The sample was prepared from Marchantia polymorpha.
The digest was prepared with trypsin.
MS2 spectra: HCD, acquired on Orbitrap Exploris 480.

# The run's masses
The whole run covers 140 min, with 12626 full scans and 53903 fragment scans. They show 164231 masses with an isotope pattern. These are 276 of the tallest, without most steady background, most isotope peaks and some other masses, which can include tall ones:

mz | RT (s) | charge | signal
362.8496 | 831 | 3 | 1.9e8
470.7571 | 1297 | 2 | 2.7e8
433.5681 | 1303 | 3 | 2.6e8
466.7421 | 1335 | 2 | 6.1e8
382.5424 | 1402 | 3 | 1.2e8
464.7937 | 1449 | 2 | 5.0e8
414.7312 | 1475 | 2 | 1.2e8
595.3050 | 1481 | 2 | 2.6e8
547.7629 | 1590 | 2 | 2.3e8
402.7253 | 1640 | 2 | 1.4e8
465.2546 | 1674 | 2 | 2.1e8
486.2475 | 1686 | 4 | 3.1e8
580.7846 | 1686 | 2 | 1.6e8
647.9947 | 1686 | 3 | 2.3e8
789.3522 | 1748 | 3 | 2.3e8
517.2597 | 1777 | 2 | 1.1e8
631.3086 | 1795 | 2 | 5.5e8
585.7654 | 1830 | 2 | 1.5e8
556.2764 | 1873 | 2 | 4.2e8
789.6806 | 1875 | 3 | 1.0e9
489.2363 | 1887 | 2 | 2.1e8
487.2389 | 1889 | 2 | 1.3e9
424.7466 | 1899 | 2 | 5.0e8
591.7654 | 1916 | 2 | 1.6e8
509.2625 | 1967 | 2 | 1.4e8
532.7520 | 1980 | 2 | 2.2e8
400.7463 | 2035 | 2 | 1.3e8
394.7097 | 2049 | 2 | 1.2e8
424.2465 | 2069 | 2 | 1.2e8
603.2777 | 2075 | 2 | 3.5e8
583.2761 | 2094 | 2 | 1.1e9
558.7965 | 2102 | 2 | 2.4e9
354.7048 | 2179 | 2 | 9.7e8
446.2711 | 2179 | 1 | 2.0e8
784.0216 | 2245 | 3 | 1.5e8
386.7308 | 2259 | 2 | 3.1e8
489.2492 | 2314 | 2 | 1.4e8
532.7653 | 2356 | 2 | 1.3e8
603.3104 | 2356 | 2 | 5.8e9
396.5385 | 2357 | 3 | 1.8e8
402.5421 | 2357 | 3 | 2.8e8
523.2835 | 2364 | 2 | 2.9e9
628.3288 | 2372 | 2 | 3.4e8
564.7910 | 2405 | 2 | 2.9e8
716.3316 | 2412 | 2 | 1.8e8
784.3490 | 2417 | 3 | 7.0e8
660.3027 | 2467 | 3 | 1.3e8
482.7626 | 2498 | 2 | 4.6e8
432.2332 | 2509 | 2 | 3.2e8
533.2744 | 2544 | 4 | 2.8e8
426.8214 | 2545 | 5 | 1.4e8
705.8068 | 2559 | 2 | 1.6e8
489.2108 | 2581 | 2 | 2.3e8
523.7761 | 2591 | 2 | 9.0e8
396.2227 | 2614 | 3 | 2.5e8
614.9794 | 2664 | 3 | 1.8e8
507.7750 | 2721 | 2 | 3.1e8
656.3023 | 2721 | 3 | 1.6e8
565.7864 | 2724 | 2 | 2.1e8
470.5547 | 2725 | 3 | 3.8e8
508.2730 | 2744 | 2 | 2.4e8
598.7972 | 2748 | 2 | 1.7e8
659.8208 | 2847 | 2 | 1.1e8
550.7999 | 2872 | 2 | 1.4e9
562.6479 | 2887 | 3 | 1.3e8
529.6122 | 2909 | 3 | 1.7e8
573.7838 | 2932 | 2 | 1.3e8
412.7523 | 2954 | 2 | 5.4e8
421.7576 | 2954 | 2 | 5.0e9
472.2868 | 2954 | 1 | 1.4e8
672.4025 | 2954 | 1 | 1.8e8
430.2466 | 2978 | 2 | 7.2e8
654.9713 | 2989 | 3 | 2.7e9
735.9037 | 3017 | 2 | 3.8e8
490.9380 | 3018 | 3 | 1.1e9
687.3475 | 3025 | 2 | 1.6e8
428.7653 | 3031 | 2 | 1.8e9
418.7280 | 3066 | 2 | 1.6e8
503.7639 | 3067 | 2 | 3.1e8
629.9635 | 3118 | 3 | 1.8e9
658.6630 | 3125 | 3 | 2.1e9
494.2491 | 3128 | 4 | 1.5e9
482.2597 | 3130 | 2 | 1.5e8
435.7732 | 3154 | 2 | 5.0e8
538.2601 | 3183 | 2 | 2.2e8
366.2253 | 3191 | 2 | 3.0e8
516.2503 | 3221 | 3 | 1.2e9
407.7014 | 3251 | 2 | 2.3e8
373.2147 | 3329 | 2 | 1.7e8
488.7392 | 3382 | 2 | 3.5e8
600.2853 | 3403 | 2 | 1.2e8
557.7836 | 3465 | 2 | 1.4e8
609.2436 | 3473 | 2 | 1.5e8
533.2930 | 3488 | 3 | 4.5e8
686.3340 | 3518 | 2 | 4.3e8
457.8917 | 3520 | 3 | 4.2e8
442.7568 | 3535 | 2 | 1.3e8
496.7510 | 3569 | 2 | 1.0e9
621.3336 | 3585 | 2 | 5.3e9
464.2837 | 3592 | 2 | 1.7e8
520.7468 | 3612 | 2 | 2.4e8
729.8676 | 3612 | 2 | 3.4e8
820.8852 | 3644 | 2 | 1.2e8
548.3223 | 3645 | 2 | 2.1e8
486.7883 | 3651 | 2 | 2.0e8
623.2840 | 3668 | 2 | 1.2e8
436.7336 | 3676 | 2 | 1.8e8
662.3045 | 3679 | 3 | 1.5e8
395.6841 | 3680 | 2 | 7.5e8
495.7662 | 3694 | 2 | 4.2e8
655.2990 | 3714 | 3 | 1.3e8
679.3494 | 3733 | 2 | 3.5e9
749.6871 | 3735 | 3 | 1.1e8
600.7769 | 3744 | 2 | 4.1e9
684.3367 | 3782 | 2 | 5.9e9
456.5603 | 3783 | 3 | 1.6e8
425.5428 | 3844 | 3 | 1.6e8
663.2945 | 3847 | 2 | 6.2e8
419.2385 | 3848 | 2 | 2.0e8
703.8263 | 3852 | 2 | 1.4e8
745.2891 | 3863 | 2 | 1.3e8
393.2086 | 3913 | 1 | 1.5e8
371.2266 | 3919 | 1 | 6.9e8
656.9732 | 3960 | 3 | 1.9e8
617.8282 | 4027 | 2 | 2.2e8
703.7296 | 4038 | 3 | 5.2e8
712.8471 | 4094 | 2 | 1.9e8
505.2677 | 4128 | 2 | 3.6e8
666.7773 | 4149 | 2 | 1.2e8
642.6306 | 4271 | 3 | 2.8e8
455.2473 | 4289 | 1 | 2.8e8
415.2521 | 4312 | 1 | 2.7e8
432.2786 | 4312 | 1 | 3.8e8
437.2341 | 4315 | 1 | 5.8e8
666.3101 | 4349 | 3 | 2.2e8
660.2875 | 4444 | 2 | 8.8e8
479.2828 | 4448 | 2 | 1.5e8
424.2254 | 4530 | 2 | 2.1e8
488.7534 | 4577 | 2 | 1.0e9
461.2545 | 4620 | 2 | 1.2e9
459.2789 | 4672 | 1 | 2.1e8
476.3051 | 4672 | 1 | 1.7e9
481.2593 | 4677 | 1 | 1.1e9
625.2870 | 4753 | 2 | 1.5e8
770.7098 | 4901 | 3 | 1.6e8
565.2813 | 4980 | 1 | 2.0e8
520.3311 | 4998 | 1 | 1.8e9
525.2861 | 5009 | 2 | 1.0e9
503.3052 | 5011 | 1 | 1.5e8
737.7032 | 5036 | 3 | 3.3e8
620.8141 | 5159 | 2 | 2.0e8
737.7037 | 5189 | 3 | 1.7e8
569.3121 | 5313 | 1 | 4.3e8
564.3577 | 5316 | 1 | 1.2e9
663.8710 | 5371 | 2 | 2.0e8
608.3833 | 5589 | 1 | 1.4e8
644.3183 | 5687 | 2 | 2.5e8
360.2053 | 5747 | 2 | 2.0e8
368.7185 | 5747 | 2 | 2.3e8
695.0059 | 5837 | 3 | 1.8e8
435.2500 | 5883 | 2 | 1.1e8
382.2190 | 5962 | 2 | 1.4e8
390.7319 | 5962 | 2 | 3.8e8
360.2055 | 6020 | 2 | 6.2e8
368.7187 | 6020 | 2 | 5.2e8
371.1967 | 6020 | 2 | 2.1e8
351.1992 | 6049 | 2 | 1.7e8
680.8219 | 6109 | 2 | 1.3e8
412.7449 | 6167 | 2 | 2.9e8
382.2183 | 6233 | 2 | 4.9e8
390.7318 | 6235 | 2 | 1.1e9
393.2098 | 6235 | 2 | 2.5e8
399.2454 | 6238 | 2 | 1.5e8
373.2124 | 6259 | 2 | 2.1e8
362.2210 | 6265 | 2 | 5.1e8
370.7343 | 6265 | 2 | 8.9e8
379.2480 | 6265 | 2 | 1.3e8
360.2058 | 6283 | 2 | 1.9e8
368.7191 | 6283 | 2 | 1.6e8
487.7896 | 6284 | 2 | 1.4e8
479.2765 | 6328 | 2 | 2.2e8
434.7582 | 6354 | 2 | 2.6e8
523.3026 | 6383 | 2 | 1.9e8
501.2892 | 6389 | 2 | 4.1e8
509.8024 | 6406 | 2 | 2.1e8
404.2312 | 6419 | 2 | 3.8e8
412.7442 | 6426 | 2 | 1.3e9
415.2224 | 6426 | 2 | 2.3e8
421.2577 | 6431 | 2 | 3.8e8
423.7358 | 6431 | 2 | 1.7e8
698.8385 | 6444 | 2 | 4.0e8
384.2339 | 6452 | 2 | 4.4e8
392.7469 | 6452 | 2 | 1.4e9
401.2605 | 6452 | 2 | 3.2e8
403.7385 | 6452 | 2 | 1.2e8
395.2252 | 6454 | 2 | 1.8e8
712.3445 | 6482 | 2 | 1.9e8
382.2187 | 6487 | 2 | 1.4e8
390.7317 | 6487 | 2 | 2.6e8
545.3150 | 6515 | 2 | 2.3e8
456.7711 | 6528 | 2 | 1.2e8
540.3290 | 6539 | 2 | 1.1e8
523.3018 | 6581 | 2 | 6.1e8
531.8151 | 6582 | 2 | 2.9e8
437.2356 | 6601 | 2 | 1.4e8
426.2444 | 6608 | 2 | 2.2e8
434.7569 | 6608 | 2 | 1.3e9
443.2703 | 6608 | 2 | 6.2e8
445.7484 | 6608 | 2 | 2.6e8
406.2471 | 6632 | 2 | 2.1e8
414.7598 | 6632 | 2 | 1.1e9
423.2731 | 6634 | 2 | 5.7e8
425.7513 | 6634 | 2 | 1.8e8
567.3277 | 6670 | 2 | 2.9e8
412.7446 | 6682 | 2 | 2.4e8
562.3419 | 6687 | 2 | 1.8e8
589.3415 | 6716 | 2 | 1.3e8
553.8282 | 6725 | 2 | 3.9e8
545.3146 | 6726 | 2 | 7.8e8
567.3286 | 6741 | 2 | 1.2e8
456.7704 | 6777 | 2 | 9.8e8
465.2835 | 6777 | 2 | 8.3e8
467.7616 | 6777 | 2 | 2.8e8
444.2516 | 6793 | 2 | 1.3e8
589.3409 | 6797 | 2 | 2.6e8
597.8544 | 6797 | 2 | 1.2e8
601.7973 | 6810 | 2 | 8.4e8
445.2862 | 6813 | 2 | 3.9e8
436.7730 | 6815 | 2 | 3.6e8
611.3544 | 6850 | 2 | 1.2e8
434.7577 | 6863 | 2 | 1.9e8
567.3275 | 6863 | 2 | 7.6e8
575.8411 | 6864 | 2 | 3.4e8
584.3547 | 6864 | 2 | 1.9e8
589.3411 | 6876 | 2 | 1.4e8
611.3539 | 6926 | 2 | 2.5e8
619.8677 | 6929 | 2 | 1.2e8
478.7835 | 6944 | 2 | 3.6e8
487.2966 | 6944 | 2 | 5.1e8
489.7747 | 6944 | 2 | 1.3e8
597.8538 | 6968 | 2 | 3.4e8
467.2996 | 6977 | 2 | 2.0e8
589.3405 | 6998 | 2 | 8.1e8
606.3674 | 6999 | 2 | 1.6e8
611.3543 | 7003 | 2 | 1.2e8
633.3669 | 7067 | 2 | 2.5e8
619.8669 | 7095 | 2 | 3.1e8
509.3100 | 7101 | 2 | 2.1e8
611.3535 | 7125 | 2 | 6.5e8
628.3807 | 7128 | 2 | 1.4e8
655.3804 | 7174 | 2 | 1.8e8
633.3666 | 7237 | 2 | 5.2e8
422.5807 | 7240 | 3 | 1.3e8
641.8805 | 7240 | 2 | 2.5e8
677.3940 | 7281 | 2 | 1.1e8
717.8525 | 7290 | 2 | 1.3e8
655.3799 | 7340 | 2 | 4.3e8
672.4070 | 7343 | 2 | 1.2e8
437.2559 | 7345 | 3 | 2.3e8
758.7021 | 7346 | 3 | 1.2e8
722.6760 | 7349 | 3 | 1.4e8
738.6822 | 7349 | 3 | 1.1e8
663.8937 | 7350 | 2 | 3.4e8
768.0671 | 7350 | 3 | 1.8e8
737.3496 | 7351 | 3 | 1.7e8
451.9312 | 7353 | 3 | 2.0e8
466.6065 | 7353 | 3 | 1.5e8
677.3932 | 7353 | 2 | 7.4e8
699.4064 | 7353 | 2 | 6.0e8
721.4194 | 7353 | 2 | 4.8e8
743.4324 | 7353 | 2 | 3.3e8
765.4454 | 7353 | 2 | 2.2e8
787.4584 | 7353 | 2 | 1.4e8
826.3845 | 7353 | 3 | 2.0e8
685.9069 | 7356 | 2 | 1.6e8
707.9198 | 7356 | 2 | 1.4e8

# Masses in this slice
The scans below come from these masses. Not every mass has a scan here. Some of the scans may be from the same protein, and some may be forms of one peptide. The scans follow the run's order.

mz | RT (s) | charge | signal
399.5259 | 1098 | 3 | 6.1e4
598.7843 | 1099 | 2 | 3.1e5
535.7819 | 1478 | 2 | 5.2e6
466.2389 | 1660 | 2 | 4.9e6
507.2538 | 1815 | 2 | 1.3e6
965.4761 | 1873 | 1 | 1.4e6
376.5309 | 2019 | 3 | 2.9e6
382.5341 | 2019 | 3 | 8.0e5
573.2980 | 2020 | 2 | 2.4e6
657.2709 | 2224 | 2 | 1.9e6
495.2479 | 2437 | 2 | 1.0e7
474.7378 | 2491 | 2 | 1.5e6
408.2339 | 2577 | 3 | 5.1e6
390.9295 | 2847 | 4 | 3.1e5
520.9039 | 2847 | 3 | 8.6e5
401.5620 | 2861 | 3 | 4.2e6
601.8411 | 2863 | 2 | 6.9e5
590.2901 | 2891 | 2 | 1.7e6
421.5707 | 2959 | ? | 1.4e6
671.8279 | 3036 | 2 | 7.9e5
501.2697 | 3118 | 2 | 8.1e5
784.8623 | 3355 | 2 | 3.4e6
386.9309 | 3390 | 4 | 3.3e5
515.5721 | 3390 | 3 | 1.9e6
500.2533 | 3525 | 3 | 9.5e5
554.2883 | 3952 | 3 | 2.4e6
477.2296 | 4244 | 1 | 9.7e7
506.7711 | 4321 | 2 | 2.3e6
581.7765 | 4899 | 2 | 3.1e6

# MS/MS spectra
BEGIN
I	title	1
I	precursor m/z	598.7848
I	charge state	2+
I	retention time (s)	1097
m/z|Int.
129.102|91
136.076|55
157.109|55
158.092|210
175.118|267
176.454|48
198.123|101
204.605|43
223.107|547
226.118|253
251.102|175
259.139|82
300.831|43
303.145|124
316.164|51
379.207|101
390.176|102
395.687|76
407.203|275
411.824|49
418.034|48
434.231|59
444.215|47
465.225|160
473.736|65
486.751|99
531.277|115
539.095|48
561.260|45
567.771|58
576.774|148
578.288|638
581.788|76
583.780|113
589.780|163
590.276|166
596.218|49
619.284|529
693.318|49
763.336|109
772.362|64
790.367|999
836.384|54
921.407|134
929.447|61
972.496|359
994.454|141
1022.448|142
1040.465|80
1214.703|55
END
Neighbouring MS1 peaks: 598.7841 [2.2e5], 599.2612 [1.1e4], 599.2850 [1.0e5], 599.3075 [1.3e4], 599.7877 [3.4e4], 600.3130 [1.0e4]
Peaks accounted for:
y1 175.118
y4 434.231
y6 578.288
y7 693.318
y8 790.367
y8++ 395.687
y9++ 473.736
b2 251.102
b3 407.203
b5 619.284
b7 763.336
b9 921.407
b10 1022.448
y1-H2O 157.109
y1-NH3 158.092
y2-NH3 259.139
y3-NH3 316.164
y6-NH3 561.260
y8-H2O 772.362
y9-NH3 929.447
y9-NH3++ 465.225
b3-NH3 390.176
a2 223.107
a3 379.207
a10 994.454
prec-H2O++ 589.780
prec-NH3++ 590.276
immonium Y 136.076
Shortlist: {"SYRPDGSTGTR": "near certain, 99%"}
From: Uncharacterized protein (Mp_4g15120, A0AAF6BA33)

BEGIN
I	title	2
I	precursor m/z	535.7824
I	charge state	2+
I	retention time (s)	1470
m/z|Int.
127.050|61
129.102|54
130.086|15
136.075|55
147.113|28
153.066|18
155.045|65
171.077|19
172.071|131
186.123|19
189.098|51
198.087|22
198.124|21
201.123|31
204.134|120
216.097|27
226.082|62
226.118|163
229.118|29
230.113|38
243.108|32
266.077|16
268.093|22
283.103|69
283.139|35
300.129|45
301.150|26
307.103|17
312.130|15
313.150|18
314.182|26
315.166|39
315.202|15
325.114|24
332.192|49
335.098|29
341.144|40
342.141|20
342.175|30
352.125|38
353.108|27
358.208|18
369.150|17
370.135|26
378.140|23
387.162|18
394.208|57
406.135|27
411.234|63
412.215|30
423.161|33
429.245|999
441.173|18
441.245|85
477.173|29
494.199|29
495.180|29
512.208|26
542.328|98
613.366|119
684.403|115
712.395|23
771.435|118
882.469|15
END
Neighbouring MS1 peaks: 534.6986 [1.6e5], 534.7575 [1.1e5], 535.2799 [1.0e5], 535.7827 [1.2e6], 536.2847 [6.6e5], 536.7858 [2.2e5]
Peaks accounted for:
y1 147.113
y2 204.134
y3 332.192
y4 429.245
y5 542.328
y6 613.366
y7 684.403
y8 771.435
b2 172.071
b3 300.129
b4 387.162
y1-H2O 129.102
y1-NH3 130.086
y2-H2O 186.123
y3-H2O 314.182
y3-NH3 315.166
y4-H2O 411.234
y4-NH3 412.215
y9-NH3 882.469
y9-H2O++ 441.245
b2-NH3 155.045
b3-NH3 283.103
b4-H2O 369.150
b4-NH3 370.135
b5-NH3 441.173
b6-NH3 512.208
int. QS-H2O 198.087
int. PQ-CO 198.124
int. QS 216.097
int. PQ 226.118
int. SAA 230.113
int. NQ 243.108
int. PQG 283.139
Shortlist: {"GNQSAAIPQGK": "near certain, 99%"}
From: Uncharacterized protein (Mp_4g15120, A0AAF6BA33)

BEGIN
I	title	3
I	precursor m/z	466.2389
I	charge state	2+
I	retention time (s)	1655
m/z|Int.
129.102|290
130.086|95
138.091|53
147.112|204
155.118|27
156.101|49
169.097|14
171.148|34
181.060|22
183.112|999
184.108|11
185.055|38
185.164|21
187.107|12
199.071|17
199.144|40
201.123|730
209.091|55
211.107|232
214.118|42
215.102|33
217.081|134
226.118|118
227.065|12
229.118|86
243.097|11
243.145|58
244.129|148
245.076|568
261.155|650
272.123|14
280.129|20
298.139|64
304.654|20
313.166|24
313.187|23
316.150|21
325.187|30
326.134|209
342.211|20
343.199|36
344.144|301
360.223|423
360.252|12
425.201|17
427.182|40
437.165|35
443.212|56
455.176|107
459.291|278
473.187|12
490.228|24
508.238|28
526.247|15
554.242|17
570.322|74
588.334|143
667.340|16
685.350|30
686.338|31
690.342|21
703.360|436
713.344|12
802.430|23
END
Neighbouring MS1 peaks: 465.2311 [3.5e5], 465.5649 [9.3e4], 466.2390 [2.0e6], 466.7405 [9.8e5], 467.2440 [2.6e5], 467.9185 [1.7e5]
Peaks accounted for:
y1 147.112
y2 261.155
y3 360.223
y4 459.291
y5 588.334
y6 703.360
y7 802.430
b2 229.118
b3 344.144
b4 473.187
y1-H2O 129.102
y1-NH3 130.086
y2-H2O 243.145
y2-NH3 244.129
y3-H2O 342.211
y3-NH3 343.199
y5-H2O 570.322
y6-H2O 685.350
y6-NH3 686.338
b2-H2O 211.107
b3-H2O 326.134
b4-H2O 455.176
b5-H2O 554.242
a2 201.123
a3 316.150
int. VV-CO 171.148
int. VD-CO 187.107
int. VV 199.144
int. VN 214.118
int. VD 215.102
int. DE-CO 217.081
int. DE-H2O 227.065
int. DE 245.076
int. VVN 313.187
int. VDEV 443.212
Shortlist: {"EVDEVVNK": "near certain, 99%"}
From: Uncharacterized protein (Mp_4g15120, A0AAF6BA33)

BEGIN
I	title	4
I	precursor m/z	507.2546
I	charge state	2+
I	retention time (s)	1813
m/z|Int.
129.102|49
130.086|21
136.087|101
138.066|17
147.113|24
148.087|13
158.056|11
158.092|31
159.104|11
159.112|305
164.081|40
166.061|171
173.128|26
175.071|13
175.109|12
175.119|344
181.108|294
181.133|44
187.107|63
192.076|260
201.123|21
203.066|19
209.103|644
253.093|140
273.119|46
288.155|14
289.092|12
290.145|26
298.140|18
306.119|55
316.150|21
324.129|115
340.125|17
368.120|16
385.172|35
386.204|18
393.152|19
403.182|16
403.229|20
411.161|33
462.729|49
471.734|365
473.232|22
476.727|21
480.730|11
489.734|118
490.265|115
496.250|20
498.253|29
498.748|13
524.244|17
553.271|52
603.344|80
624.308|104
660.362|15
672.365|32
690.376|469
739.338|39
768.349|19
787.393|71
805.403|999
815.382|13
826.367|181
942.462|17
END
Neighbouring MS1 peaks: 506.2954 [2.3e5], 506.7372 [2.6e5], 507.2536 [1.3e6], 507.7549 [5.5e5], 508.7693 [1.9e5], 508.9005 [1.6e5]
Peaks accounted for:
y1 175.119
y2 290.145
y3 403.229
y4 490.265
y5 603.344
y6 690.376
y7 805.403
y8 942.462
y8++ 471.734
b2 209.103
b3 324.129
b4 411.161
b5 524.244
y1-NH3 158.092
y2-NH3 273.119
y3-NH3 386.204
y4-NH3 473.232
y6-H2O 672.365
y7-H2O 787.393
y8-H2O++ 462.729
b3-H2O 306.119
b4-H2O 393.152
a2 181.108
a5 496.250
prec-H2O++ 498.253
int. SL-CO 173.128
int. DS-CO 175.071
int. SL 201.123
int. DS 203.066
int. HD 253.093
int. SLS 288.155
int. DSL-H2O 298.140
int. DSL 316.150
int. HDS 340.125
int. DSLS 403.182
Shortlist: {"AHDSLSIDR": "near certain, 99%"}
From: Uncharacterized protein (Mp_4g15120, A0AAF6BA33)

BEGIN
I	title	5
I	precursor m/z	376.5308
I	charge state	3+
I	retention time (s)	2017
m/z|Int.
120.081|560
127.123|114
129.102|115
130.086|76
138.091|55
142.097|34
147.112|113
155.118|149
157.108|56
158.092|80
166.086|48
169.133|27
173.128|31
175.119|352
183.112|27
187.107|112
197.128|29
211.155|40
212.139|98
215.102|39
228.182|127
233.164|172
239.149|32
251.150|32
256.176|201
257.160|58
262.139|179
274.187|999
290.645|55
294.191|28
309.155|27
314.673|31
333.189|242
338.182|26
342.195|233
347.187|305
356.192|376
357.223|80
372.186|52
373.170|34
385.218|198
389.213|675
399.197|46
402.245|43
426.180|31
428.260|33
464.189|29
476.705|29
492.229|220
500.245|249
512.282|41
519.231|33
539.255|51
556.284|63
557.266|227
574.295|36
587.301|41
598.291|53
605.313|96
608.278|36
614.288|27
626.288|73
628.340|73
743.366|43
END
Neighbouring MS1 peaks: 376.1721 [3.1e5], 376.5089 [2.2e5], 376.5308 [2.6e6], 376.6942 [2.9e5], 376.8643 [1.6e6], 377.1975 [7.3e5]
Peaks accounted for:
y1 175.119
y2 274.187
y3 389.213
y6 628.340
y6++ 314.673
y7 743.366
y7++ 372.186
b2 256.176
b3 385.218
b4 500.245
b5 557.266
b6 626.288
y1-H2O 157.108
y1-NH3 158.092
y2-NH3 257.160
b2-NH3 239.149
b2-NH3++ 120.081
b5-H2O 539.255
b6-H2O 608.278
a2 228.182
a3 357.223
a6 598.291
int. S[-18.0106]L-CO 155.118
int. S[-18.0106]L 183.112
int. DV-CO 187.107
int. DV 215.102
Shortlist: {"RVEDGS[-18.0106]LDVR": "very likely, 90%"}
From: Uncharacterized protein (Mp_4g15120, A0AAF6BA33)

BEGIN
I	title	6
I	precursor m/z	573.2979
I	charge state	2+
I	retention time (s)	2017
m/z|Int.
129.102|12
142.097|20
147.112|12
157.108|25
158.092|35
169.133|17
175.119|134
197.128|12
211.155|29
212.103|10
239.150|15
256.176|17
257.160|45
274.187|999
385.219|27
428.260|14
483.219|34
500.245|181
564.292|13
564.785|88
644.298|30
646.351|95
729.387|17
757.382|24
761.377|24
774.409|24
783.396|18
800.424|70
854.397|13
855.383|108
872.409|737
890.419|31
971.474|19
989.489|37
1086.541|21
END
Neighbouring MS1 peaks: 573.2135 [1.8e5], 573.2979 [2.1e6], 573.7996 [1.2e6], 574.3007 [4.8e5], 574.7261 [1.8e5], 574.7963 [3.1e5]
Compared with scan 5, this peptide measures about 18.01 Da heavier. The peaks in common include scan 5's b2, b3, b4, y1 and y2. Moved by the same mass: that scan's b6 to 644.298, y6 to 646.351, y7 to 761.377.
Peaks accounted for:
y1 175.119
y2 274.187
y6 646.351
y7 761.377
y8 890.419
y9 989.489
b2 256.176
b3 385.219
b4 500.245
b6 644.298
b7 757.382
b8 872.409
b9 971.474
y1-H2O 157.108
y1-NH3 158.092
y2-NH3 257.160
b2-NH3 239.150
b4-NH3 483.219
b8-H2O 854.397
b8-NH3 855.383
a7 729.387
prec-H2O++ 564.292
prec-NH3++ 564.785
Shortlist: {"RVEDGSLDVR": "near certain, 99%"}
From: Uncharacterized protein (Mp_4g15120, A0AAF6BA33)

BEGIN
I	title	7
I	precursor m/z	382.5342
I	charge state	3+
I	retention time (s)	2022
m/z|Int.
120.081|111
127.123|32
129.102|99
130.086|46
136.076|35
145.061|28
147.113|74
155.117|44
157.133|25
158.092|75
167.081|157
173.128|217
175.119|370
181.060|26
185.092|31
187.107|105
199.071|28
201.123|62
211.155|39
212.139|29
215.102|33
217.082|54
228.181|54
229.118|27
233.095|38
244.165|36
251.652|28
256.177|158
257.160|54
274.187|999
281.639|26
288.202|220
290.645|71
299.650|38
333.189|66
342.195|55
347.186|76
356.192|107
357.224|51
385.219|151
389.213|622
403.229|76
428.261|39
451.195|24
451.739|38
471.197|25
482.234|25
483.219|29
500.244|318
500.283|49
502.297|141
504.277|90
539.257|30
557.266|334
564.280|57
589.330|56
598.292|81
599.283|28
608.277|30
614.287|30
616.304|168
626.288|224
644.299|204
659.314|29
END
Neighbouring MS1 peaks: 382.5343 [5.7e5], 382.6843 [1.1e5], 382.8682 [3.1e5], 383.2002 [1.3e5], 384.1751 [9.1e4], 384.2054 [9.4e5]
Same neutral mass as scan 6, at another charge and at about the same time. The peaks in common include scan 6's b2, b3, b4, b6, y1 and y2.
Peaks accounted for:
y1 175.119
y2 274.187
y3 389.213
y4 502.297
y4++ 251.652
y5 589.330
b2 256.177
b3 385.219
b4 500.244
b5 557.266
b6 644.299
y1-NH3 158.092
y2-NH3 257.160
b2-NH3++ 120.081
b4-H2O 482.234
b4-NH3 483.219
b5-H2O 539.257
b6-H2O 626.288
a2 228.181
a3 357.224
a6 616.304
int. GS 145.061
int. SL-CO 173.128
int. DV-CO 187.107
int. SL 201.123
int. DV 215.102
int. VE 229.118
Shortlist: {"RVEDGSLDVR": "near certain, 99%"}
From: Uncharacterized protein (Mp_4g15120, A0AAF6BA33)

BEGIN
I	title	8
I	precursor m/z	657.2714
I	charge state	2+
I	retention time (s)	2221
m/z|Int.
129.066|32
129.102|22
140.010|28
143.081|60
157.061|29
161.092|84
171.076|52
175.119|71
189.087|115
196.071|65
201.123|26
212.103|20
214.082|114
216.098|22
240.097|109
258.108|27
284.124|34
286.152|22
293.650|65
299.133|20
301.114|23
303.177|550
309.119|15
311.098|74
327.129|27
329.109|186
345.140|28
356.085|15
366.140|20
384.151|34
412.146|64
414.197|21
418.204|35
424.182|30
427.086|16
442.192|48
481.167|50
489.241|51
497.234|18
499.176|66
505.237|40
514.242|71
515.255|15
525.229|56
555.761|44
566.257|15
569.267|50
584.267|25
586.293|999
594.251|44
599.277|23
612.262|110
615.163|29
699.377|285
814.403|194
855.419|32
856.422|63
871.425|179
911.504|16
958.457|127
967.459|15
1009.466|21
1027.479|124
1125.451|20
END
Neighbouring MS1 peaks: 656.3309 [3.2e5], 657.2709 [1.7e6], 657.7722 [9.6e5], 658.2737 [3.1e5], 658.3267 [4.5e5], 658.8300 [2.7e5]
Peaks accounted for:
y1 175.119
y2 303.177
y3 418.204
y4 489.241
y5 586.293
y6 699.377
y7 814.403
y8 871.425
y9 958.457
y10 1125.451
b2 189.087
b3 356.085
b6 615.163
y2-NH3 286.152
y5-NH3 569.267
y10-H3PO4 1027.479
y10-H3PO4++ 514.242
b2-H2O 171.076
b3-H3PO4 258.108
b4-H3PO4 345.140
a2 161.092
int. PAD 284.124
int. S[+79.9663]SGD 427.086
Shortlist: {"STS[+79.9663]SGDLPADQR": "near certain, 99%"}
From: Uncharacterized protein (Mp_4g15120, A0AAF6BA33)

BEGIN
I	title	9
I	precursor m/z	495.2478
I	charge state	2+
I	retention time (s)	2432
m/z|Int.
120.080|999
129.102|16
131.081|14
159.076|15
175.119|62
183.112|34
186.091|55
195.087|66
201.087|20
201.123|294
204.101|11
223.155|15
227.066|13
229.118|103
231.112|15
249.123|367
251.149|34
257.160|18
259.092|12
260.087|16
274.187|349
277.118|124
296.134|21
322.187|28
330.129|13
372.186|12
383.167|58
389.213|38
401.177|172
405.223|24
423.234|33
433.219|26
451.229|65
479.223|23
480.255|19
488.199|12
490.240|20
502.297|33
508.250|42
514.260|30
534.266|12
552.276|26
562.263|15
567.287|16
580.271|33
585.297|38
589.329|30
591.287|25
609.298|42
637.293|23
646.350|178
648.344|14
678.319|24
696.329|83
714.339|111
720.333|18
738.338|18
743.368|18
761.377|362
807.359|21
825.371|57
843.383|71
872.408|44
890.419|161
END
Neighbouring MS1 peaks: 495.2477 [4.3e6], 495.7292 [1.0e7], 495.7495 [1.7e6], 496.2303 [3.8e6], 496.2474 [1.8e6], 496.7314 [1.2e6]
Against scan 7, the neutral mass is about 156.10 Da lighter. Shared peaks include that scan's y1, y2, y3, y4 and y5. Shifted by that mass: that scan's b3 to 229.118 (b2 here), b6 to 488.199 (b5 here).
Peaks accounted for:
y1 175.119
y2 274.187
y3 389.213
y4 502.297
y5 589.329
y6 646.350
y7 761.377
y8 890.419
b2 229.118
b5 488.199
y2-NH3 257.160
y3-NH3 372.186
y7-H2O 743.368
y8-H2O 872.408
a2 201.123
int. DGS 260.087
Shortlist: {"VEDGSLDVR": "near certain, 99%"}
From: Uncharacterized protein (Mp_4g15120, A0AAF6BA33)

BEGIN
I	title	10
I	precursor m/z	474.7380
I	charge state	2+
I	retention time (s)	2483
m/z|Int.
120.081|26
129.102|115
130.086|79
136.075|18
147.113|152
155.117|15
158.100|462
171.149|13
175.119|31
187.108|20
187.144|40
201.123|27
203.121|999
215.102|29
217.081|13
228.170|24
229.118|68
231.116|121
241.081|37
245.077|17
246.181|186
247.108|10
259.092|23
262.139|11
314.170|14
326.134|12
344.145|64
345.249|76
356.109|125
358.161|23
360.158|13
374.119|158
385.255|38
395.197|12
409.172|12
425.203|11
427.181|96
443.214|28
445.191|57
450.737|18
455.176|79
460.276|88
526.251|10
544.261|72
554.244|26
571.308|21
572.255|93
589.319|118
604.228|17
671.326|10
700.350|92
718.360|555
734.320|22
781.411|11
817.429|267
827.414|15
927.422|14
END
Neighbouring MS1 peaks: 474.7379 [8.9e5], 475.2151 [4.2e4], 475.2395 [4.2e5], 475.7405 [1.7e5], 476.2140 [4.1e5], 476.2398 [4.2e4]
Peaks accounted for:
y1 147.113
y2 246.181
y3 345.249
y4 460.276
y5 589.319
y6 718.360
y7 817.429
b2 231.116
b3 360.158
b5 604.228
y1-H2O 129.102
y1-NH3 130.086
y2-H2O 228.170
y5-H2O 571.308
y6-H2O 700.350
a2 203.121
int. DV-CO 187.108
int. VE-CO 201.123
int. DV 215.102
int. ED-CO 217.081
int. VE 229.118
int. EE-H2O 241.081
int. ED 245.077
int. EE 259.092
int. DVV 314.170
int. EDV-H2O 326.134
int. EDV 344.145
int. EED-H2O 356.109
int. VEE 358.161
int. EED 374.119
int. EDVV 443.214
Shortlist: {"MVEEDVVK": "near certain, 99%"}
From: Uncharacterized protein (Mp_4g15120, A0AAF6BA33)

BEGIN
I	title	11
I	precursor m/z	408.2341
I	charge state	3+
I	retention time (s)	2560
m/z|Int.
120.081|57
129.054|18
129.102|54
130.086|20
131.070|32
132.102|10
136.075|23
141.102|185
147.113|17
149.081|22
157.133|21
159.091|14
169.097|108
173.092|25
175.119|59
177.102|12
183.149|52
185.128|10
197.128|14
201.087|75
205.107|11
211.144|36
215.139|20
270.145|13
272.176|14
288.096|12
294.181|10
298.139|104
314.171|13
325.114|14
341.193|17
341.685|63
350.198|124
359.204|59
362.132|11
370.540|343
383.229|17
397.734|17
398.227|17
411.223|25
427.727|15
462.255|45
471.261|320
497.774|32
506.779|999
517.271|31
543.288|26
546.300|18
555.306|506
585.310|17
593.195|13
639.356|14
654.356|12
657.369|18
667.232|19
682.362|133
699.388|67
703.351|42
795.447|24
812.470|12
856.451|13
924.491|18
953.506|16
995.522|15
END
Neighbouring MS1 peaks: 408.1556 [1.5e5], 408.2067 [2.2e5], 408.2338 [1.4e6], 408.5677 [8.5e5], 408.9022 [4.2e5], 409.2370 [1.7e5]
Peaks accounted for:
y1 175.119
y3 359.204
y6 699.388
y6++ 350.198
y7 812.470
y8++ 471.261
y9++ 506.779
y10++ 555.306
y10+++ 370.540
b2 211.144
b4 411.223
y3-H2O 341.193
y5-NH3 585.310
y6-NH3 682.362
y6-NH3++ 341.685
y7-NH3 795.447
y7-H2O++ 397.734
y7-NH3++ 398.227
y8-NH3 924.491
y8-H2O++ 462.255
y9-NH3 995.522
y9-H2O++ 497.774
y10-H2O++ 546.300
a2 183.149
a4 383.229
int. PA-CO 141.102
int. PA 169.097
int. AE-CO 173.092
int. AE 201.087
int. PAE 298.139
int. AEL 314.171
Shortlist: {"LPAELPSRPSR": "near certain, 99%"}
From: Uncharacterized protein (Mp_4g15120, A0AAF6BA33)

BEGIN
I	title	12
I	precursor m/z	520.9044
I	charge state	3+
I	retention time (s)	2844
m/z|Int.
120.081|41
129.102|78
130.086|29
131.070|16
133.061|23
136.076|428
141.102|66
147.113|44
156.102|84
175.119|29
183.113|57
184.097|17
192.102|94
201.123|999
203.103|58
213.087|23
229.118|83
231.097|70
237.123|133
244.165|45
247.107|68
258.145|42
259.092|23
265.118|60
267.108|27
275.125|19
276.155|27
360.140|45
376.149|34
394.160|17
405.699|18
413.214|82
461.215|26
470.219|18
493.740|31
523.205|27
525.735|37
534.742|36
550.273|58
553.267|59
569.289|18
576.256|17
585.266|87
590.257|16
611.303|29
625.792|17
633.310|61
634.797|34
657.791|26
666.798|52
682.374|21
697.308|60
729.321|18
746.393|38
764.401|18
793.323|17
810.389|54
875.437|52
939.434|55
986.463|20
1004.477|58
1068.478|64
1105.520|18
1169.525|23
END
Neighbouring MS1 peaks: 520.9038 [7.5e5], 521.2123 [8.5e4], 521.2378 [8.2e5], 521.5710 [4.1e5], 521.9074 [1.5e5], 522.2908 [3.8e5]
Peaks accounted for:
y1 147.113
y2 276.155
y3 413.214
y4 550.273
y5 697.308
y6 810.389
y6++ 405.699
y7 939.434
y7++ 470.219
y8 1068.478
y8++ 534.742
y9 1169.525
y9++ 585.266
y10++ 666.798
b2 229.118
y1-H2O 129.102
y1-NH3 130.086
y2-H2O 258.145
y5-CH4SO 633.310
y6-CH4SO 746.393
y7-CH4SO 875.437
y7-H2O++ 461.215
y8-CH4SO 1004.477
y8-H2O++ 525.735
y9-CH4SO 1105.520
y9-CH4SO++ 553.267
y9-H2O++ 576.256
y10-CH4SO++ 634.797
y10-H2O++ 657.791
a2 201.123
int. TE-CO 203.103
int. TE-H2O 213.087
int. TE 231.097
int. YT-CO 237.123
int. YT-H2O 247.107
int. EE 259.092
int. YT 265.118
int. HE 267.108
int. HH 275.125
int. TEE 360.140
int. YTE-H2O 376.149
int. YTE 394.160
int. YTEE 523.205
immonium Y 136.076
Shortlist: {"DIYTEEIM[+15.9949]HHEK": "near certain, 99%"}
From: Uncharacterized protein (Mp_4g15120, A0AAF6BA33)

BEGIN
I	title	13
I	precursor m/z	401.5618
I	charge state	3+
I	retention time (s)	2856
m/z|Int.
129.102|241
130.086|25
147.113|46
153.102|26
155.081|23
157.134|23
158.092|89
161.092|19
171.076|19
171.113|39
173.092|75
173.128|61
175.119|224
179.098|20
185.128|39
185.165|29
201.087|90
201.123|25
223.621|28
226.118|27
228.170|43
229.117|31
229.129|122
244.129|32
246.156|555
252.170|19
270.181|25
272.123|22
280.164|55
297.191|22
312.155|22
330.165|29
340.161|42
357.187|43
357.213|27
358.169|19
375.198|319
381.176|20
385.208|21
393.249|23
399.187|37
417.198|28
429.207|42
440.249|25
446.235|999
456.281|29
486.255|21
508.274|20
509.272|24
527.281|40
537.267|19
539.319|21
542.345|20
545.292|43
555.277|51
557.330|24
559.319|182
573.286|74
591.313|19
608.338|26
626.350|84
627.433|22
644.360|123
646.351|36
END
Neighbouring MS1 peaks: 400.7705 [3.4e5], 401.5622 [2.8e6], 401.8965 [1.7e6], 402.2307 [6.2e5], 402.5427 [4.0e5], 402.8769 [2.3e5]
Peaks accounted for:
y1 175.119
y2 246.156
y3 375.198
y4 446.235
y4++ 223.621
y5 559.319
y5++ 280.164
y6 646.351
b2 228.170
b4 456.281
b5 557.330
b6 644.360
y1-NH3 158.092
y2-NH3 229.129
y3-H2O 357.187
y3-NH3 358.169
y3-H2O++ 179.098
y4-NH3 429.207
b5-H2O 539.319
b6-H2O 626.350
int. IA-CO 157.134
int. AE-CO 173.092
int. SI-CO 173.128
int. IA 185.128
int. AE 201.087
int. SI 201.123
int. LD 229.117
int. AEA 272.123
int. LDT-H2O 312.155
int. LDT 330.165
int. KLD 357.213
int. IAEA 385.208
int. LDTS 417.198
Shortlist: {"VKLDTSIAEAR": "near certain, 98%"}
From: Uncharacterized protein (Mp_4g15120, A0AAF6BA33)

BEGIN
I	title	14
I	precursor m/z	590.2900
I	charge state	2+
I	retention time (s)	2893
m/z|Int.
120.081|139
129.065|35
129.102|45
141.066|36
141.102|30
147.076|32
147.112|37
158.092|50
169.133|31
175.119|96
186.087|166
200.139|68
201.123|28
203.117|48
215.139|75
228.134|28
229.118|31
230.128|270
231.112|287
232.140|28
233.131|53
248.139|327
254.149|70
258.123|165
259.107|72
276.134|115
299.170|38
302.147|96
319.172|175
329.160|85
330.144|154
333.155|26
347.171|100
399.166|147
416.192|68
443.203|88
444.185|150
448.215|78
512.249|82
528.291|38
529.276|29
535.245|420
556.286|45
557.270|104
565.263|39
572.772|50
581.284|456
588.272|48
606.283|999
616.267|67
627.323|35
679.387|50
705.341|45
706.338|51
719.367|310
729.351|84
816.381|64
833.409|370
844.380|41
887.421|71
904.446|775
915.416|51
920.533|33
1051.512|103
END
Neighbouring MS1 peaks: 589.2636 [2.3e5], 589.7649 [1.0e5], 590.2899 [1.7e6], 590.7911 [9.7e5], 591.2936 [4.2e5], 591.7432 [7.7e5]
Peaks accounted for:
y1 175.119
y2 232.140
y3 319.172
y4 448.215
y5 535.245
y6 606.283
y7 719.367
y8 833.409
y9 904.446
y10 1051.512
b2 276.134
b3 347.171
y1-NH3 158.092
y3-NH3 302.147
y6-H2O 588.272
y8-NH3 816.381
y9-NH3 887.421
b2-H2O 258.123
b2-NH3 259.107
b3-H2O 329.160
b3-NH3 330.144
b4-H2O 443.203
b4-NH3 444.185
b5-H2O 556.286
b5-NH3 557.270
b6-H2O 627.323
b8-NH3 844.380
a2 248.139
prec-H2O++ 581.284
int. AN 186.087
int. NI-CO 200.139
int. NI 228.134
int. ANI 299.170
int. FAN 333.155
immonium F 120.081
Shortlist: {"QFANIASESGR": "near certain, 99%"}
From: Uncharacterized protein (Mp_4g15120, A0AAF6BA33)

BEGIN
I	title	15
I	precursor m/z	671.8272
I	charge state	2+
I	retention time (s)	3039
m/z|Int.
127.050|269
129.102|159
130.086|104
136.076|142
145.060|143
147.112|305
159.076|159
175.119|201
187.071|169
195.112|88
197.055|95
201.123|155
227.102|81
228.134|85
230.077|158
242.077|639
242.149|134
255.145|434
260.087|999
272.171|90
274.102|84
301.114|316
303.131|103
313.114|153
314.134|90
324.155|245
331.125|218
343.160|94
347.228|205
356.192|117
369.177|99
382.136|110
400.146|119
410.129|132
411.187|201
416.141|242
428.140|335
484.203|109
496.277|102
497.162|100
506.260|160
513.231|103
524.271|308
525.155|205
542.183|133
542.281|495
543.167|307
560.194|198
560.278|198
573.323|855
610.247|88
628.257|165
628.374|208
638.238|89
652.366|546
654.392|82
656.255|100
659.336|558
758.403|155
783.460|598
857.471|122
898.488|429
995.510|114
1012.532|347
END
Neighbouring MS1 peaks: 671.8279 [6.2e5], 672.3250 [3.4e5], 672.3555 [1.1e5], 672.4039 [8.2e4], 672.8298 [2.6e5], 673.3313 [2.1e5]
Peaks accounted for:
y1 147.112
y3 347.228
y5 573.323
y7 783.460
y8 898.488
y9 1012.532
y10++ 542.281
b2 145.060
b3 260.087
b4 331.125
b6 560.194
y1-H2O 129.102
y1-NH3 130.086
y6-H2O 652.366
y9-NH3 995.510
b2-H2O 127.050
b3-H2O 242.077
b4-H2O 313.114
b5-NH3 428.140
b6-H2O 542.183
b6-NH3 543.167
b7-NH3 656.255
a4 303.131
int. DA-CO 159.076
int. DA 187.071
int. PP 195.112
int. SL 201.123
int. PE 227.102
int. ND 230.077
int. SDA 274.102
int. DAN 301.114
int. PES 314.134
int. PPE 324.155
int. NDI 343.160
int. PPES 411.187
int. DAND 416.141
int. PPESL 524.271
Shortlist: {"GSDANDIPPESLK": "near certain, 99%"}
From: Uncharacterized protein (Mp_4g15120, A0AAF6BA33)

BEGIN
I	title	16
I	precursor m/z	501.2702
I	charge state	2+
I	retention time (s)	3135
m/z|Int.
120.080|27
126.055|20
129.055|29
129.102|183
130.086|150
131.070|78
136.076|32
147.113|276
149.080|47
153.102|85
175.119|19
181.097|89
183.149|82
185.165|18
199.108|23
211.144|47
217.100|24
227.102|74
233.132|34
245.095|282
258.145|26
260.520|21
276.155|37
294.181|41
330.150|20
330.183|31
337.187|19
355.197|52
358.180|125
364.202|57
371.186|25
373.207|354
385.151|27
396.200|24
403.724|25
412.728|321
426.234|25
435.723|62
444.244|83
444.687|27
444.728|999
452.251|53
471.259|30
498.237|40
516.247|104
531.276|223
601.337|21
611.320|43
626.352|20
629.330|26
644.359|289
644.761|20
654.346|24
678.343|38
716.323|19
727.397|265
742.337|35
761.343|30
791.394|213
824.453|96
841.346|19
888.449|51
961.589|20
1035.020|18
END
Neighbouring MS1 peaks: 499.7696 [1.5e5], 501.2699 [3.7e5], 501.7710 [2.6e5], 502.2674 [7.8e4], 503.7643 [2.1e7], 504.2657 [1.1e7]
Peaks accounted for:
y1 147.113
y2 276.155
y3 373.207
y4 444.244
y5 531.276
y6 644.359
y7 791.394
y7++ 396.200
y8 888.449
y8++ 444.728
b2 211.144
b3 358.180
b4 471.259
b6 629.330
y1-H2O 129.102
y1-NH3 130.086
y2-H2O 258.145
y3-H2O 355.197
y4-H2O 426.234
y6-H2O 626.352
y7-CH4SO 727.397
y7-CH4SO++ 364.202
y8-CH4SO 824.453
y8-CH4SO++ 412.728
y8-H2O++ 435.723
b3-CH4SO 294.181
b6-H2O 611.320
a2 183.149
a3 330.183
a6 601.337
int. PE-CO 199.108
int. PM[+15.9949]-CO 217.100
int. PE 227.102
int. PM[+15.9949] 245.095
int. PM[+15.9949]ISA 516.247
Shortlist: {"LPM[+15.9949]ISAPEK": "near certain, 99%"}
From: Uncharacterized protein (Mp_4g15120, A0AAF6BA33)

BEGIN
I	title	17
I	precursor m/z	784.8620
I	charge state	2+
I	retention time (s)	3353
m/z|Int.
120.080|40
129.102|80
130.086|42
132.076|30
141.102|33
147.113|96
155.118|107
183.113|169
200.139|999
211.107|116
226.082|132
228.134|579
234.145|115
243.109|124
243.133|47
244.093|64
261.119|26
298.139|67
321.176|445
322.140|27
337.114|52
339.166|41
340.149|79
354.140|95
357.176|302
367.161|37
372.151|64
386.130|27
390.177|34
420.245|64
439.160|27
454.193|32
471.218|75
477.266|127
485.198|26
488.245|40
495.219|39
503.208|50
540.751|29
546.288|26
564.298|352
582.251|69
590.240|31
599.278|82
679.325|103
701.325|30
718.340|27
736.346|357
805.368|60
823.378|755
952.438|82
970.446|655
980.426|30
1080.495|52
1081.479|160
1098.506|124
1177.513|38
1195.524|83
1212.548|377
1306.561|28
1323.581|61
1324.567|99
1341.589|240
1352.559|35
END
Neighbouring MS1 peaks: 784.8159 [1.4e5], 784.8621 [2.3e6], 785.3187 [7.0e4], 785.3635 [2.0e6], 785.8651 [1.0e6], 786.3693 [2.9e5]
Peaks accounted for:
y1 147.113
y2 234.145
y3 321.176
y4 420.245
y5 477.266
y6 564.298
y7 679.325
y8 736.346
y9 823.378
y10 970.446
y11 1098.506
y12 1212.548
y13 1341.589
b2 228.134
b3 357.176
b4 471.218
b5 599.278
y1-H2O 129.102
y1-NH3 130.086
y6-H2O 546.288
y8-H2O 718.340
y9-H2O 805.368
y10-H2O 952.438
y11-H2O 1080.495
y11-NH3 1081.479
y11-H2O++ 540.751
y12-NH3 1195.524
y13-H2O 1323.581
y13-NH3 1324.567
b2-NH3 211.107
b3-H2O 339.166
b3-NH3 340.149
b4-NH3 454.193
b5-NH3 582.251
a2 200.139
int. EN-H2O 226.082
int. NQ 243.109
int. LE 243.133
int. EN 244.093
int. ENQ-H2O 354.140
int. ENQ 372.151
int. NQF 390.177
immonium F 120.080
Shortlist: {"NLENQFSGDSGVSSK": "near certain, 99%"}
From: Uncharacterized protein (Mp_4g15120, A0AAF6BA33)

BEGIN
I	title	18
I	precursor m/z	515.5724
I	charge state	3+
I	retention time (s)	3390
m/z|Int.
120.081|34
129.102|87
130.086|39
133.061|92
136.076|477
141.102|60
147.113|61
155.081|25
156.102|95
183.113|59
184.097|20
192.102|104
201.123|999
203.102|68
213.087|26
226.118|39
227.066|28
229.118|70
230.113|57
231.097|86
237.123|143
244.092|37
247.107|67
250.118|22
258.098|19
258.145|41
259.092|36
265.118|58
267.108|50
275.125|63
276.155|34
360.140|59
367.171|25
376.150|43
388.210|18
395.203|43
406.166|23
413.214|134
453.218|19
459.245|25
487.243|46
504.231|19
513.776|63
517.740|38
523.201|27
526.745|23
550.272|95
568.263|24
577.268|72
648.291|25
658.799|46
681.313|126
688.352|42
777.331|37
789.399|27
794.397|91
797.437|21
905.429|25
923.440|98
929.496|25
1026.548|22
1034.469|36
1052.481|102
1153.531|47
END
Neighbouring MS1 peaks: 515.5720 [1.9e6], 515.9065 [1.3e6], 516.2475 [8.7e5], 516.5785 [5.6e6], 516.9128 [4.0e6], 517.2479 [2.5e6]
Against scan 12, the neutral mass is about 16.00 Da lighter. The peaks in common include scan 12's b2, y1, y2, y3 and y4. Moved by the same mass, divided by the ion's charge: scan 12's y5 to 681.313, y6 to 794.397, y7 to 923.440, y8 to 1052.481, y8++ to 526.745.
Peaks accounted for:
y1 147.113
y2 276.155
y3 413.214
y4 550.272
y5 681.313
y6 794.397
y7 923.440
y8 1052.481
y8++ 526.745
y9 1153.531
y9++ 577.268
y10++ 658.799
b2 229.118
y1-H2O 129.102
y1-NH3 130.086
y2-H2O 258.145
y3-H2O 395.203
y7-H2O 905.429
y7-H2O++ 453.218
y8-H2O 1034.469
y8-H2O++ 517.740
y9-H2O++ 568.263
a2 201.123
int. TE-CO 203.102
int. TE-H2O 213.087
int. TE 231.097
int. YT-CO 237.123
int. YT-H2O 247.107
int. EE 259.092
int. YT 265.118
int. HE 267.108
int. HH 275.125
int. TEE 360.140
int. MHH 406.166
int. YTEE 523.201
immonium Y 136.076
Shortlist: {"DIYTEEIMHHEK": "near certain, 99%"}
From: Uncharacterized protein (Mp_4g15120, A0AAF6BA33)

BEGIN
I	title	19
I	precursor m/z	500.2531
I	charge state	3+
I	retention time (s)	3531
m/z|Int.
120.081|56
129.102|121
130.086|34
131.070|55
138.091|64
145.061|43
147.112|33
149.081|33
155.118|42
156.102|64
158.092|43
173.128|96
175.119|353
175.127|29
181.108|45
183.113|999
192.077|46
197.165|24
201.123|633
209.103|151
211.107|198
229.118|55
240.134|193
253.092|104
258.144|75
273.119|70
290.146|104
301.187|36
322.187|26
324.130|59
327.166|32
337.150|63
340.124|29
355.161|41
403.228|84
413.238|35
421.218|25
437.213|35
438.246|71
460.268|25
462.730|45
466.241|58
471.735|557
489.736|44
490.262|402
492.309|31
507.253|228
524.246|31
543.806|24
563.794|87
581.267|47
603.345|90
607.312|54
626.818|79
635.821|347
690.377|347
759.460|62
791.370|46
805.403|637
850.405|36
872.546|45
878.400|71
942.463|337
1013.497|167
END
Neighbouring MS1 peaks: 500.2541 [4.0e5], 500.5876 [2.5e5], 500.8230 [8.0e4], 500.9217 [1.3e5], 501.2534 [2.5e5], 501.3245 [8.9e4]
Relative to scan 4, this peptide measures about 485.24 Da heavier. Shared peaks include scan 4's y2, y3, y4, y5, y6, y7, y8 and y8++.
Peaks accounted for:
y1 175.119
y2 290.146
y3 403.228
y4 490.262
y5 603.345
y6 690.377
y7 805.403
y8 942.463
y8++ 471.735
y9 1013.497
y9++ 507.253
y10++ 563.794
y11++ 607.312
y12++ 635.821
b2 229.118
y1-NH3 158.092
y2-NH3 273.119
y8-H2O++ 462.730
y12-H2O++ 626.818
b2-H2O 211.107
b4-H2O 355.161
b8-H2O 791.370
b9-H2O 878.400
a2 201.123
a3 258.144
int. GS 145.061
int. AH-CO 181.108
int. AH 209.103
int. HD 253.092
int. LAH 322.187
int. AHD 324.130
int. HDS 340.124
int. LAHD 437.213
Shortlist: {"EVGSLAHDSLSIDR": "near certain, 99%"}
From: Uncharacterized protein (Mp_4g15120, A0AAF6BA33)

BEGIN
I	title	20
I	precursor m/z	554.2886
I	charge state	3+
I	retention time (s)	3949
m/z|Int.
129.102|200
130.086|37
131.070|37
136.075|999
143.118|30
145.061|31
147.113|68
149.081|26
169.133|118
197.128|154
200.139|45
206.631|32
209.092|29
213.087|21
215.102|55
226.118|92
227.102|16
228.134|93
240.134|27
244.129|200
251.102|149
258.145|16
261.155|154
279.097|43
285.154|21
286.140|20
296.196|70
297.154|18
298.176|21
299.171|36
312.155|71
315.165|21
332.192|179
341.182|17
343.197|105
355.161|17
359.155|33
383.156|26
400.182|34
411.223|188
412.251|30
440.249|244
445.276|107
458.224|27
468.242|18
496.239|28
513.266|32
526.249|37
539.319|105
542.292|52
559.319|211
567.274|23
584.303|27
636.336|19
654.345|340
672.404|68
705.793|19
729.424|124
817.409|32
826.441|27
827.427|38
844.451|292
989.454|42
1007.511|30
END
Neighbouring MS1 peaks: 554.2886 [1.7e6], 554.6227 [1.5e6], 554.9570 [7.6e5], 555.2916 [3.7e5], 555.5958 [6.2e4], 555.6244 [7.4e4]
Peaks accounted for:
y1 147.113
y2 261.155
y3 332.192
y4 445.276
y5 559.319
y6 672.404
y7 729.424
y8 844.451
y9 1007.511
b2 244.129
b3 341.182
b4 440.249
b5 539.319
b6 654.345
b7 817.409
b9 989.454
y1-H2O 129.102
y1-NH3 130.086
y3-NH3 315.165
y5-NH3 542.292
y8-NH3 827.427
b2-H2O 226.118
b2-NH3 227.102
b6-H2O 636.336
int. PV-CO 169.133
int. PV 197.128
int. LN-CO 200.139
int. DP 213.087
int. VD 215.102
int. LN 228.134
int. DY-CO 251.102
int. DY 279.097
int. GLN 285.154
int. N[+0.9840]GL 286.140
int. PVV 296.196
int. NLA 299.171
int. DPV 312.155
int. N[+0.9840]GLN 400.182
int. DPVV 411.223
immonium Y 136.075
Shortlist: {"KDPVVDYN[+0.9840]GLNLANK": "near certain, 99%"}
From: Uncharacterized protein (Mp_4g15120, A0AAF6BA33)

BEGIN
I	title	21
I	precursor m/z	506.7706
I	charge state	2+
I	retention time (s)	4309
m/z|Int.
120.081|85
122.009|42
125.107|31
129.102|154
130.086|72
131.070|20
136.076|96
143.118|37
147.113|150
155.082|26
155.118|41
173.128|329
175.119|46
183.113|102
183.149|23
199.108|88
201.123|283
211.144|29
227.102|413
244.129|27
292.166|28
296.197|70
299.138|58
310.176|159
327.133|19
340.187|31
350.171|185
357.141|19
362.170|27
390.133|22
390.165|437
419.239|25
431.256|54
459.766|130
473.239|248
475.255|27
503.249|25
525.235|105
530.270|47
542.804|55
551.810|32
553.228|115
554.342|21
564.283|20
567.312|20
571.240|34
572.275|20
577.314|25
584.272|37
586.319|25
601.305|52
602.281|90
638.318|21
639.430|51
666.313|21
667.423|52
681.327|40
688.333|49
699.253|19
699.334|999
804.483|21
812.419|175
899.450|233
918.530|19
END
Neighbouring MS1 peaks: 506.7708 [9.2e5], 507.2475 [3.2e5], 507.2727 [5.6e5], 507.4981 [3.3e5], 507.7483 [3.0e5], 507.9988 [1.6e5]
Peaks accounted for:
y1 147.113
y2 310.176
y3 473.239
y4 602.281
y5 699.334
y5++ 350.171
y6 812.419
y7 899.450
b2 201.123
y1-H2O 129.102
y1-NH3 130.086
y2-H2O 292.166
y4-H2O 584.272
y5-H2O 681.327
b2-H2O 183.113
b3-H2O 296.197
a2 173.128
int. LP-CO 183.149
int. PE-CO 199.108
int. LP 211.144
int. PE 227.102
int. YY-CO 299.138
int. YY 327.133
int. LPE 340.187
int. PEY 390.165
int. LPEY 503.249
int. PEYY 553.228
immonium Y 136.076
Shortlist: {"LSLPEYYK": "near certain, 99%"}
From: Uncharacterized protein (Mp_4g15120, A0AAF6BA33)

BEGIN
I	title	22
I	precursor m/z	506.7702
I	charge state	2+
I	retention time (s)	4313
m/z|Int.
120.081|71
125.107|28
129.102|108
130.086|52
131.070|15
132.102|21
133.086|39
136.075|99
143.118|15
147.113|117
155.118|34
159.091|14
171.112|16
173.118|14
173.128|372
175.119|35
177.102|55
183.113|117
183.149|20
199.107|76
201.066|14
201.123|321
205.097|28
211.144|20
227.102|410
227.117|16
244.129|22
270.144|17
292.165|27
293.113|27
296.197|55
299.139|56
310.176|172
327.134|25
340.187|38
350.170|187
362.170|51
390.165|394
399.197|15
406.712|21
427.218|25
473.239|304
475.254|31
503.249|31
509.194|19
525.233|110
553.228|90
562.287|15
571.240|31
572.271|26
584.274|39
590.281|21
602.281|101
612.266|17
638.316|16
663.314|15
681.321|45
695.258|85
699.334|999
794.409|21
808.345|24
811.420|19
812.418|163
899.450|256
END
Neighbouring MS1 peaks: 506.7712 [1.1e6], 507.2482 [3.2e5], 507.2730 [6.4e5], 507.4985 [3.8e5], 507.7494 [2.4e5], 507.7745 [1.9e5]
Same precursor as scan 21 and at about the same time. Recurring here: that scan's y1, y2, y3, y4, y5, y5++, y6 and y7.
Peaks accounted for:
y1 147.113
y2 310.176
y3 473.239
y4 602.281
y5 699.334
y5++ 350.170
y6 812.418
y6++ 406.712
y7 899.450
b2 201.123
y1-H2O 129.102
y1-NH3 130.086
y2-H2O 292.165
y4-H2O 584.274
y5-H2O 681.321
y6-H2O 794.409
b2-H2O 183.113
b3-H2O 296.197
a2 173.128
int. LP-CO 183.149
int. PE-CO 199.107
int. LP 211.144
int. PE 227.102
int. EY 293.113
int. YY-CO 299.139
int. YY 327.134
int. LPE 340.187
int. PEY 390.165
int. SLPE 427.218
int. LPEY 503.249
int. PEYY 553.228
immonium Y 136.075
Shortlist: {"LSLPEYYK": "near certain, 99%"}
From: Uncharacterized protein (Mp_4g15120, A0AAF6BA33)

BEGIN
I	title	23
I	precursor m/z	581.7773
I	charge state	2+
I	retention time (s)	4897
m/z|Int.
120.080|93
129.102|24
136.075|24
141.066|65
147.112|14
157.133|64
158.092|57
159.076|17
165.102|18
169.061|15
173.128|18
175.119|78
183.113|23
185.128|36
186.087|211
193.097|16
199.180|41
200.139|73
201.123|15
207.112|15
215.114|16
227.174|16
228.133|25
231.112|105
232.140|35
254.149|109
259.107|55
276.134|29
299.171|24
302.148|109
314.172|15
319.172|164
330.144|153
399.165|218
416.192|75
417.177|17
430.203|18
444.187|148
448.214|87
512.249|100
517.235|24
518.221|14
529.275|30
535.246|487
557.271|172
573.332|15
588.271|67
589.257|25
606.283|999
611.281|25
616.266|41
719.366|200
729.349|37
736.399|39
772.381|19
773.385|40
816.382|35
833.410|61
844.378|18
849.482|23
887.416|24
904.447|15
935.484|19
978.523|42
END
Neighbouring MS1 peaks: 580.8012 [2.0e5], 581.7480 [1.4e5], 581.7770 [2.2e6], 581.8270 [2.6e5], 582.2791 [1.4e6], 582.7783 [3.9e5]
Relative to scan 14, this peptide measures about 17.03 Da lighter. Recurring here: that scan's y2, y3, y4, y5, y6, y7, y8 and y9. Shifted by that mass: that scan's b2 to 259.107, b3 to 330.144.
Peaks accounted for:
y1 175.119
y2 232.140
y3 319.172
y4 448.214
y5 535.246
y6 606.283
y7 719.366
y8 833.410
y9 904.447
b2 259.107
b3 330.144
b4 444.187
b5 557.271
b8 844.378
y1-NH3 158.092
y2-NH3 215.114
y4-H2O 430.203
y5-H2O 517.235
y5-NH3 518.221
y6-H2O 588.271
y6-NH3 589.257
y8-NH3 816.382
y9-NH3 887.416
b6-NH3 611.281
a2 231.112
a3 302.148
a4 416.192
a5 529.275
int. AS-H2O 141.066
int. IA-CO 157.133
int. AS 159.076
int. IA 185.128
int. AN 186.087
int. NI-CO 200.139
int. NI 228.133
int. ANI 299.171
immonium F 120.080
Shortlist: {"[-17.0265]-QFANIASESGR": "near certain, 99%"}
From: Uncharacterized protein (Mp_4g15120, A0AAF6BA33)

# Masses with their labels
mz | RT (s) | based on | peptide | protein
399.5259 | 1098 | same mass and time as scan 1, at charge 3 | SYRPDGSTGTR | Uncharacterized protein (A0AAF6BA33)
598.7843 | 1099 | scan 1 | SYRPDGSTGTR | Uncharacterized protein (A0AAF6BA33)
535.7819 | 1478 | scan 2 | GNQSAAIPQGK | Uncharacterized protein (A0AAF6BA33)
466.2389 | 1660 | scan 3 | EVDEVVNK | Uncharacterized protein (A0AAF6BA33)
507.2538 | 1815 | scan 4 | AHDSLSIDR | Uncharacterized protein (A0AAF6BA33)
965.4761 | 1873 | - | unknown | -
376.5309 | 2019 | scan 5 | RVEDGS[-18.0106]LDVR | Uncharacterized protein (A0AAF6BA33)
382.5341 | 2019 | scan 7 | RVEDGSLDVR | Uncharacterized protein (A0AAF6BA33)
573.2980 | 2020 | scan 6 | RVEDGSLDVR | Uncharacterized protein (A0AAF6BA33)
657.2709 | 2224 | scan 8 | STS[+79.9663]SGDLPADQR | Uncharacterized protein (A0AAF6BA33)
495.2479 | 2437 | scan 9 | VEDGSLDVR | Uncharacterized protein (A0AAF6BA33)
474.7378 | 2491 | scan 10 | MVEEDVVK | Uncharacterized protein (A0AAF6BA33)
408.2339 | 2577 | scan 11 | LPAELPSRPSR | Uncharacterized protein (A0AAF6BA33)
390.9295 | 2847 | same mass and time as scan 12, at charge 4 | DIYTEEIM[+15.9949]HHEK | Uncharacterized protein (A0AAF6BA33)
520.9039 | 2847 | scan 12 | DIYTEEIM[+15.9949]HHEK | Uncharacterized protein (A0AAF6BA33)
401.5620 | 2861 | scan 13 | VKLDTSIAEAR | Uncharacterized protein (A0AAF6BA33)
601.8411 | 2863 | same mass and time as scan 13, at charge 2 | VKLDTSIAEAR | Uncharacterized protein (A0AAF6BA33)
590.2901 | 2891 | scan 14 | QFANIASESGR | Uncharacterized protein (A0AAF6BA33)
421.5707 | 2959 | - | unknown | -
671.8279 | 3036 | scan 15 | GSDANDIPPESLK | Uncharacterized protein (A0AAF6BA33)
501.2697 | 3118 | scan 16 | LPM[+15.9949]ISAPEK | Uncharacterized protein (A0AAF6BA33)
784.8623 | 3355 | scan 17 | NLENQFSGDSGVSSK | Uncharacterized protein (A0AAF6BA33)
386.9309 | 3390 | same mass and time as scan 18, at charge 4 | DIYTEEIMHHEK | Uncharacterized protein (A0AAF6BA33)
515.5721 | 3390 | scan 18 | DIYTEEIMHHEK | Uncharacterized protein (A0AAF6BA33)
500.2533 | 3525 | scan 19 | EVGSLAHDSLSIDR | Uncharacterized protein (A0AAF6BA33)
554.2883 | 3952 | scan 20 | KDPVVDYN[+0.9840]GLNLANK | Uncharacterized protein (A0AAF6BA33)
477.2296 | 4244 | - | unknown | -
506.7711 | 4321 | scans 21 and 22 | LSLPEYYK | Uncharacterized protein (A0AAF6BA33)
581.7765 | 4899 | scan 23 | [-17.0265]-QFANIASESGR | Uncharacterized protein (A0AAF6BA33)

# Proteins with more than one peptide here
- Scans 1, 2, 3, 4, 5, 6, 7, 8, 9, 10, 11, 12, 13, 14, 15, 16, 17, 18, 19, 20, 21, 22 and 23: 18 peptides of Uncharacterized protein (Mp_4g15120, A0AAF6BA33). These scans cover residues 103-111, 244-258, 274-288, 299-318, 402-420, 427-437, 486-504, 607-620, 638-649, 662-671, 688-711 and 772-782 of its 1483 residues.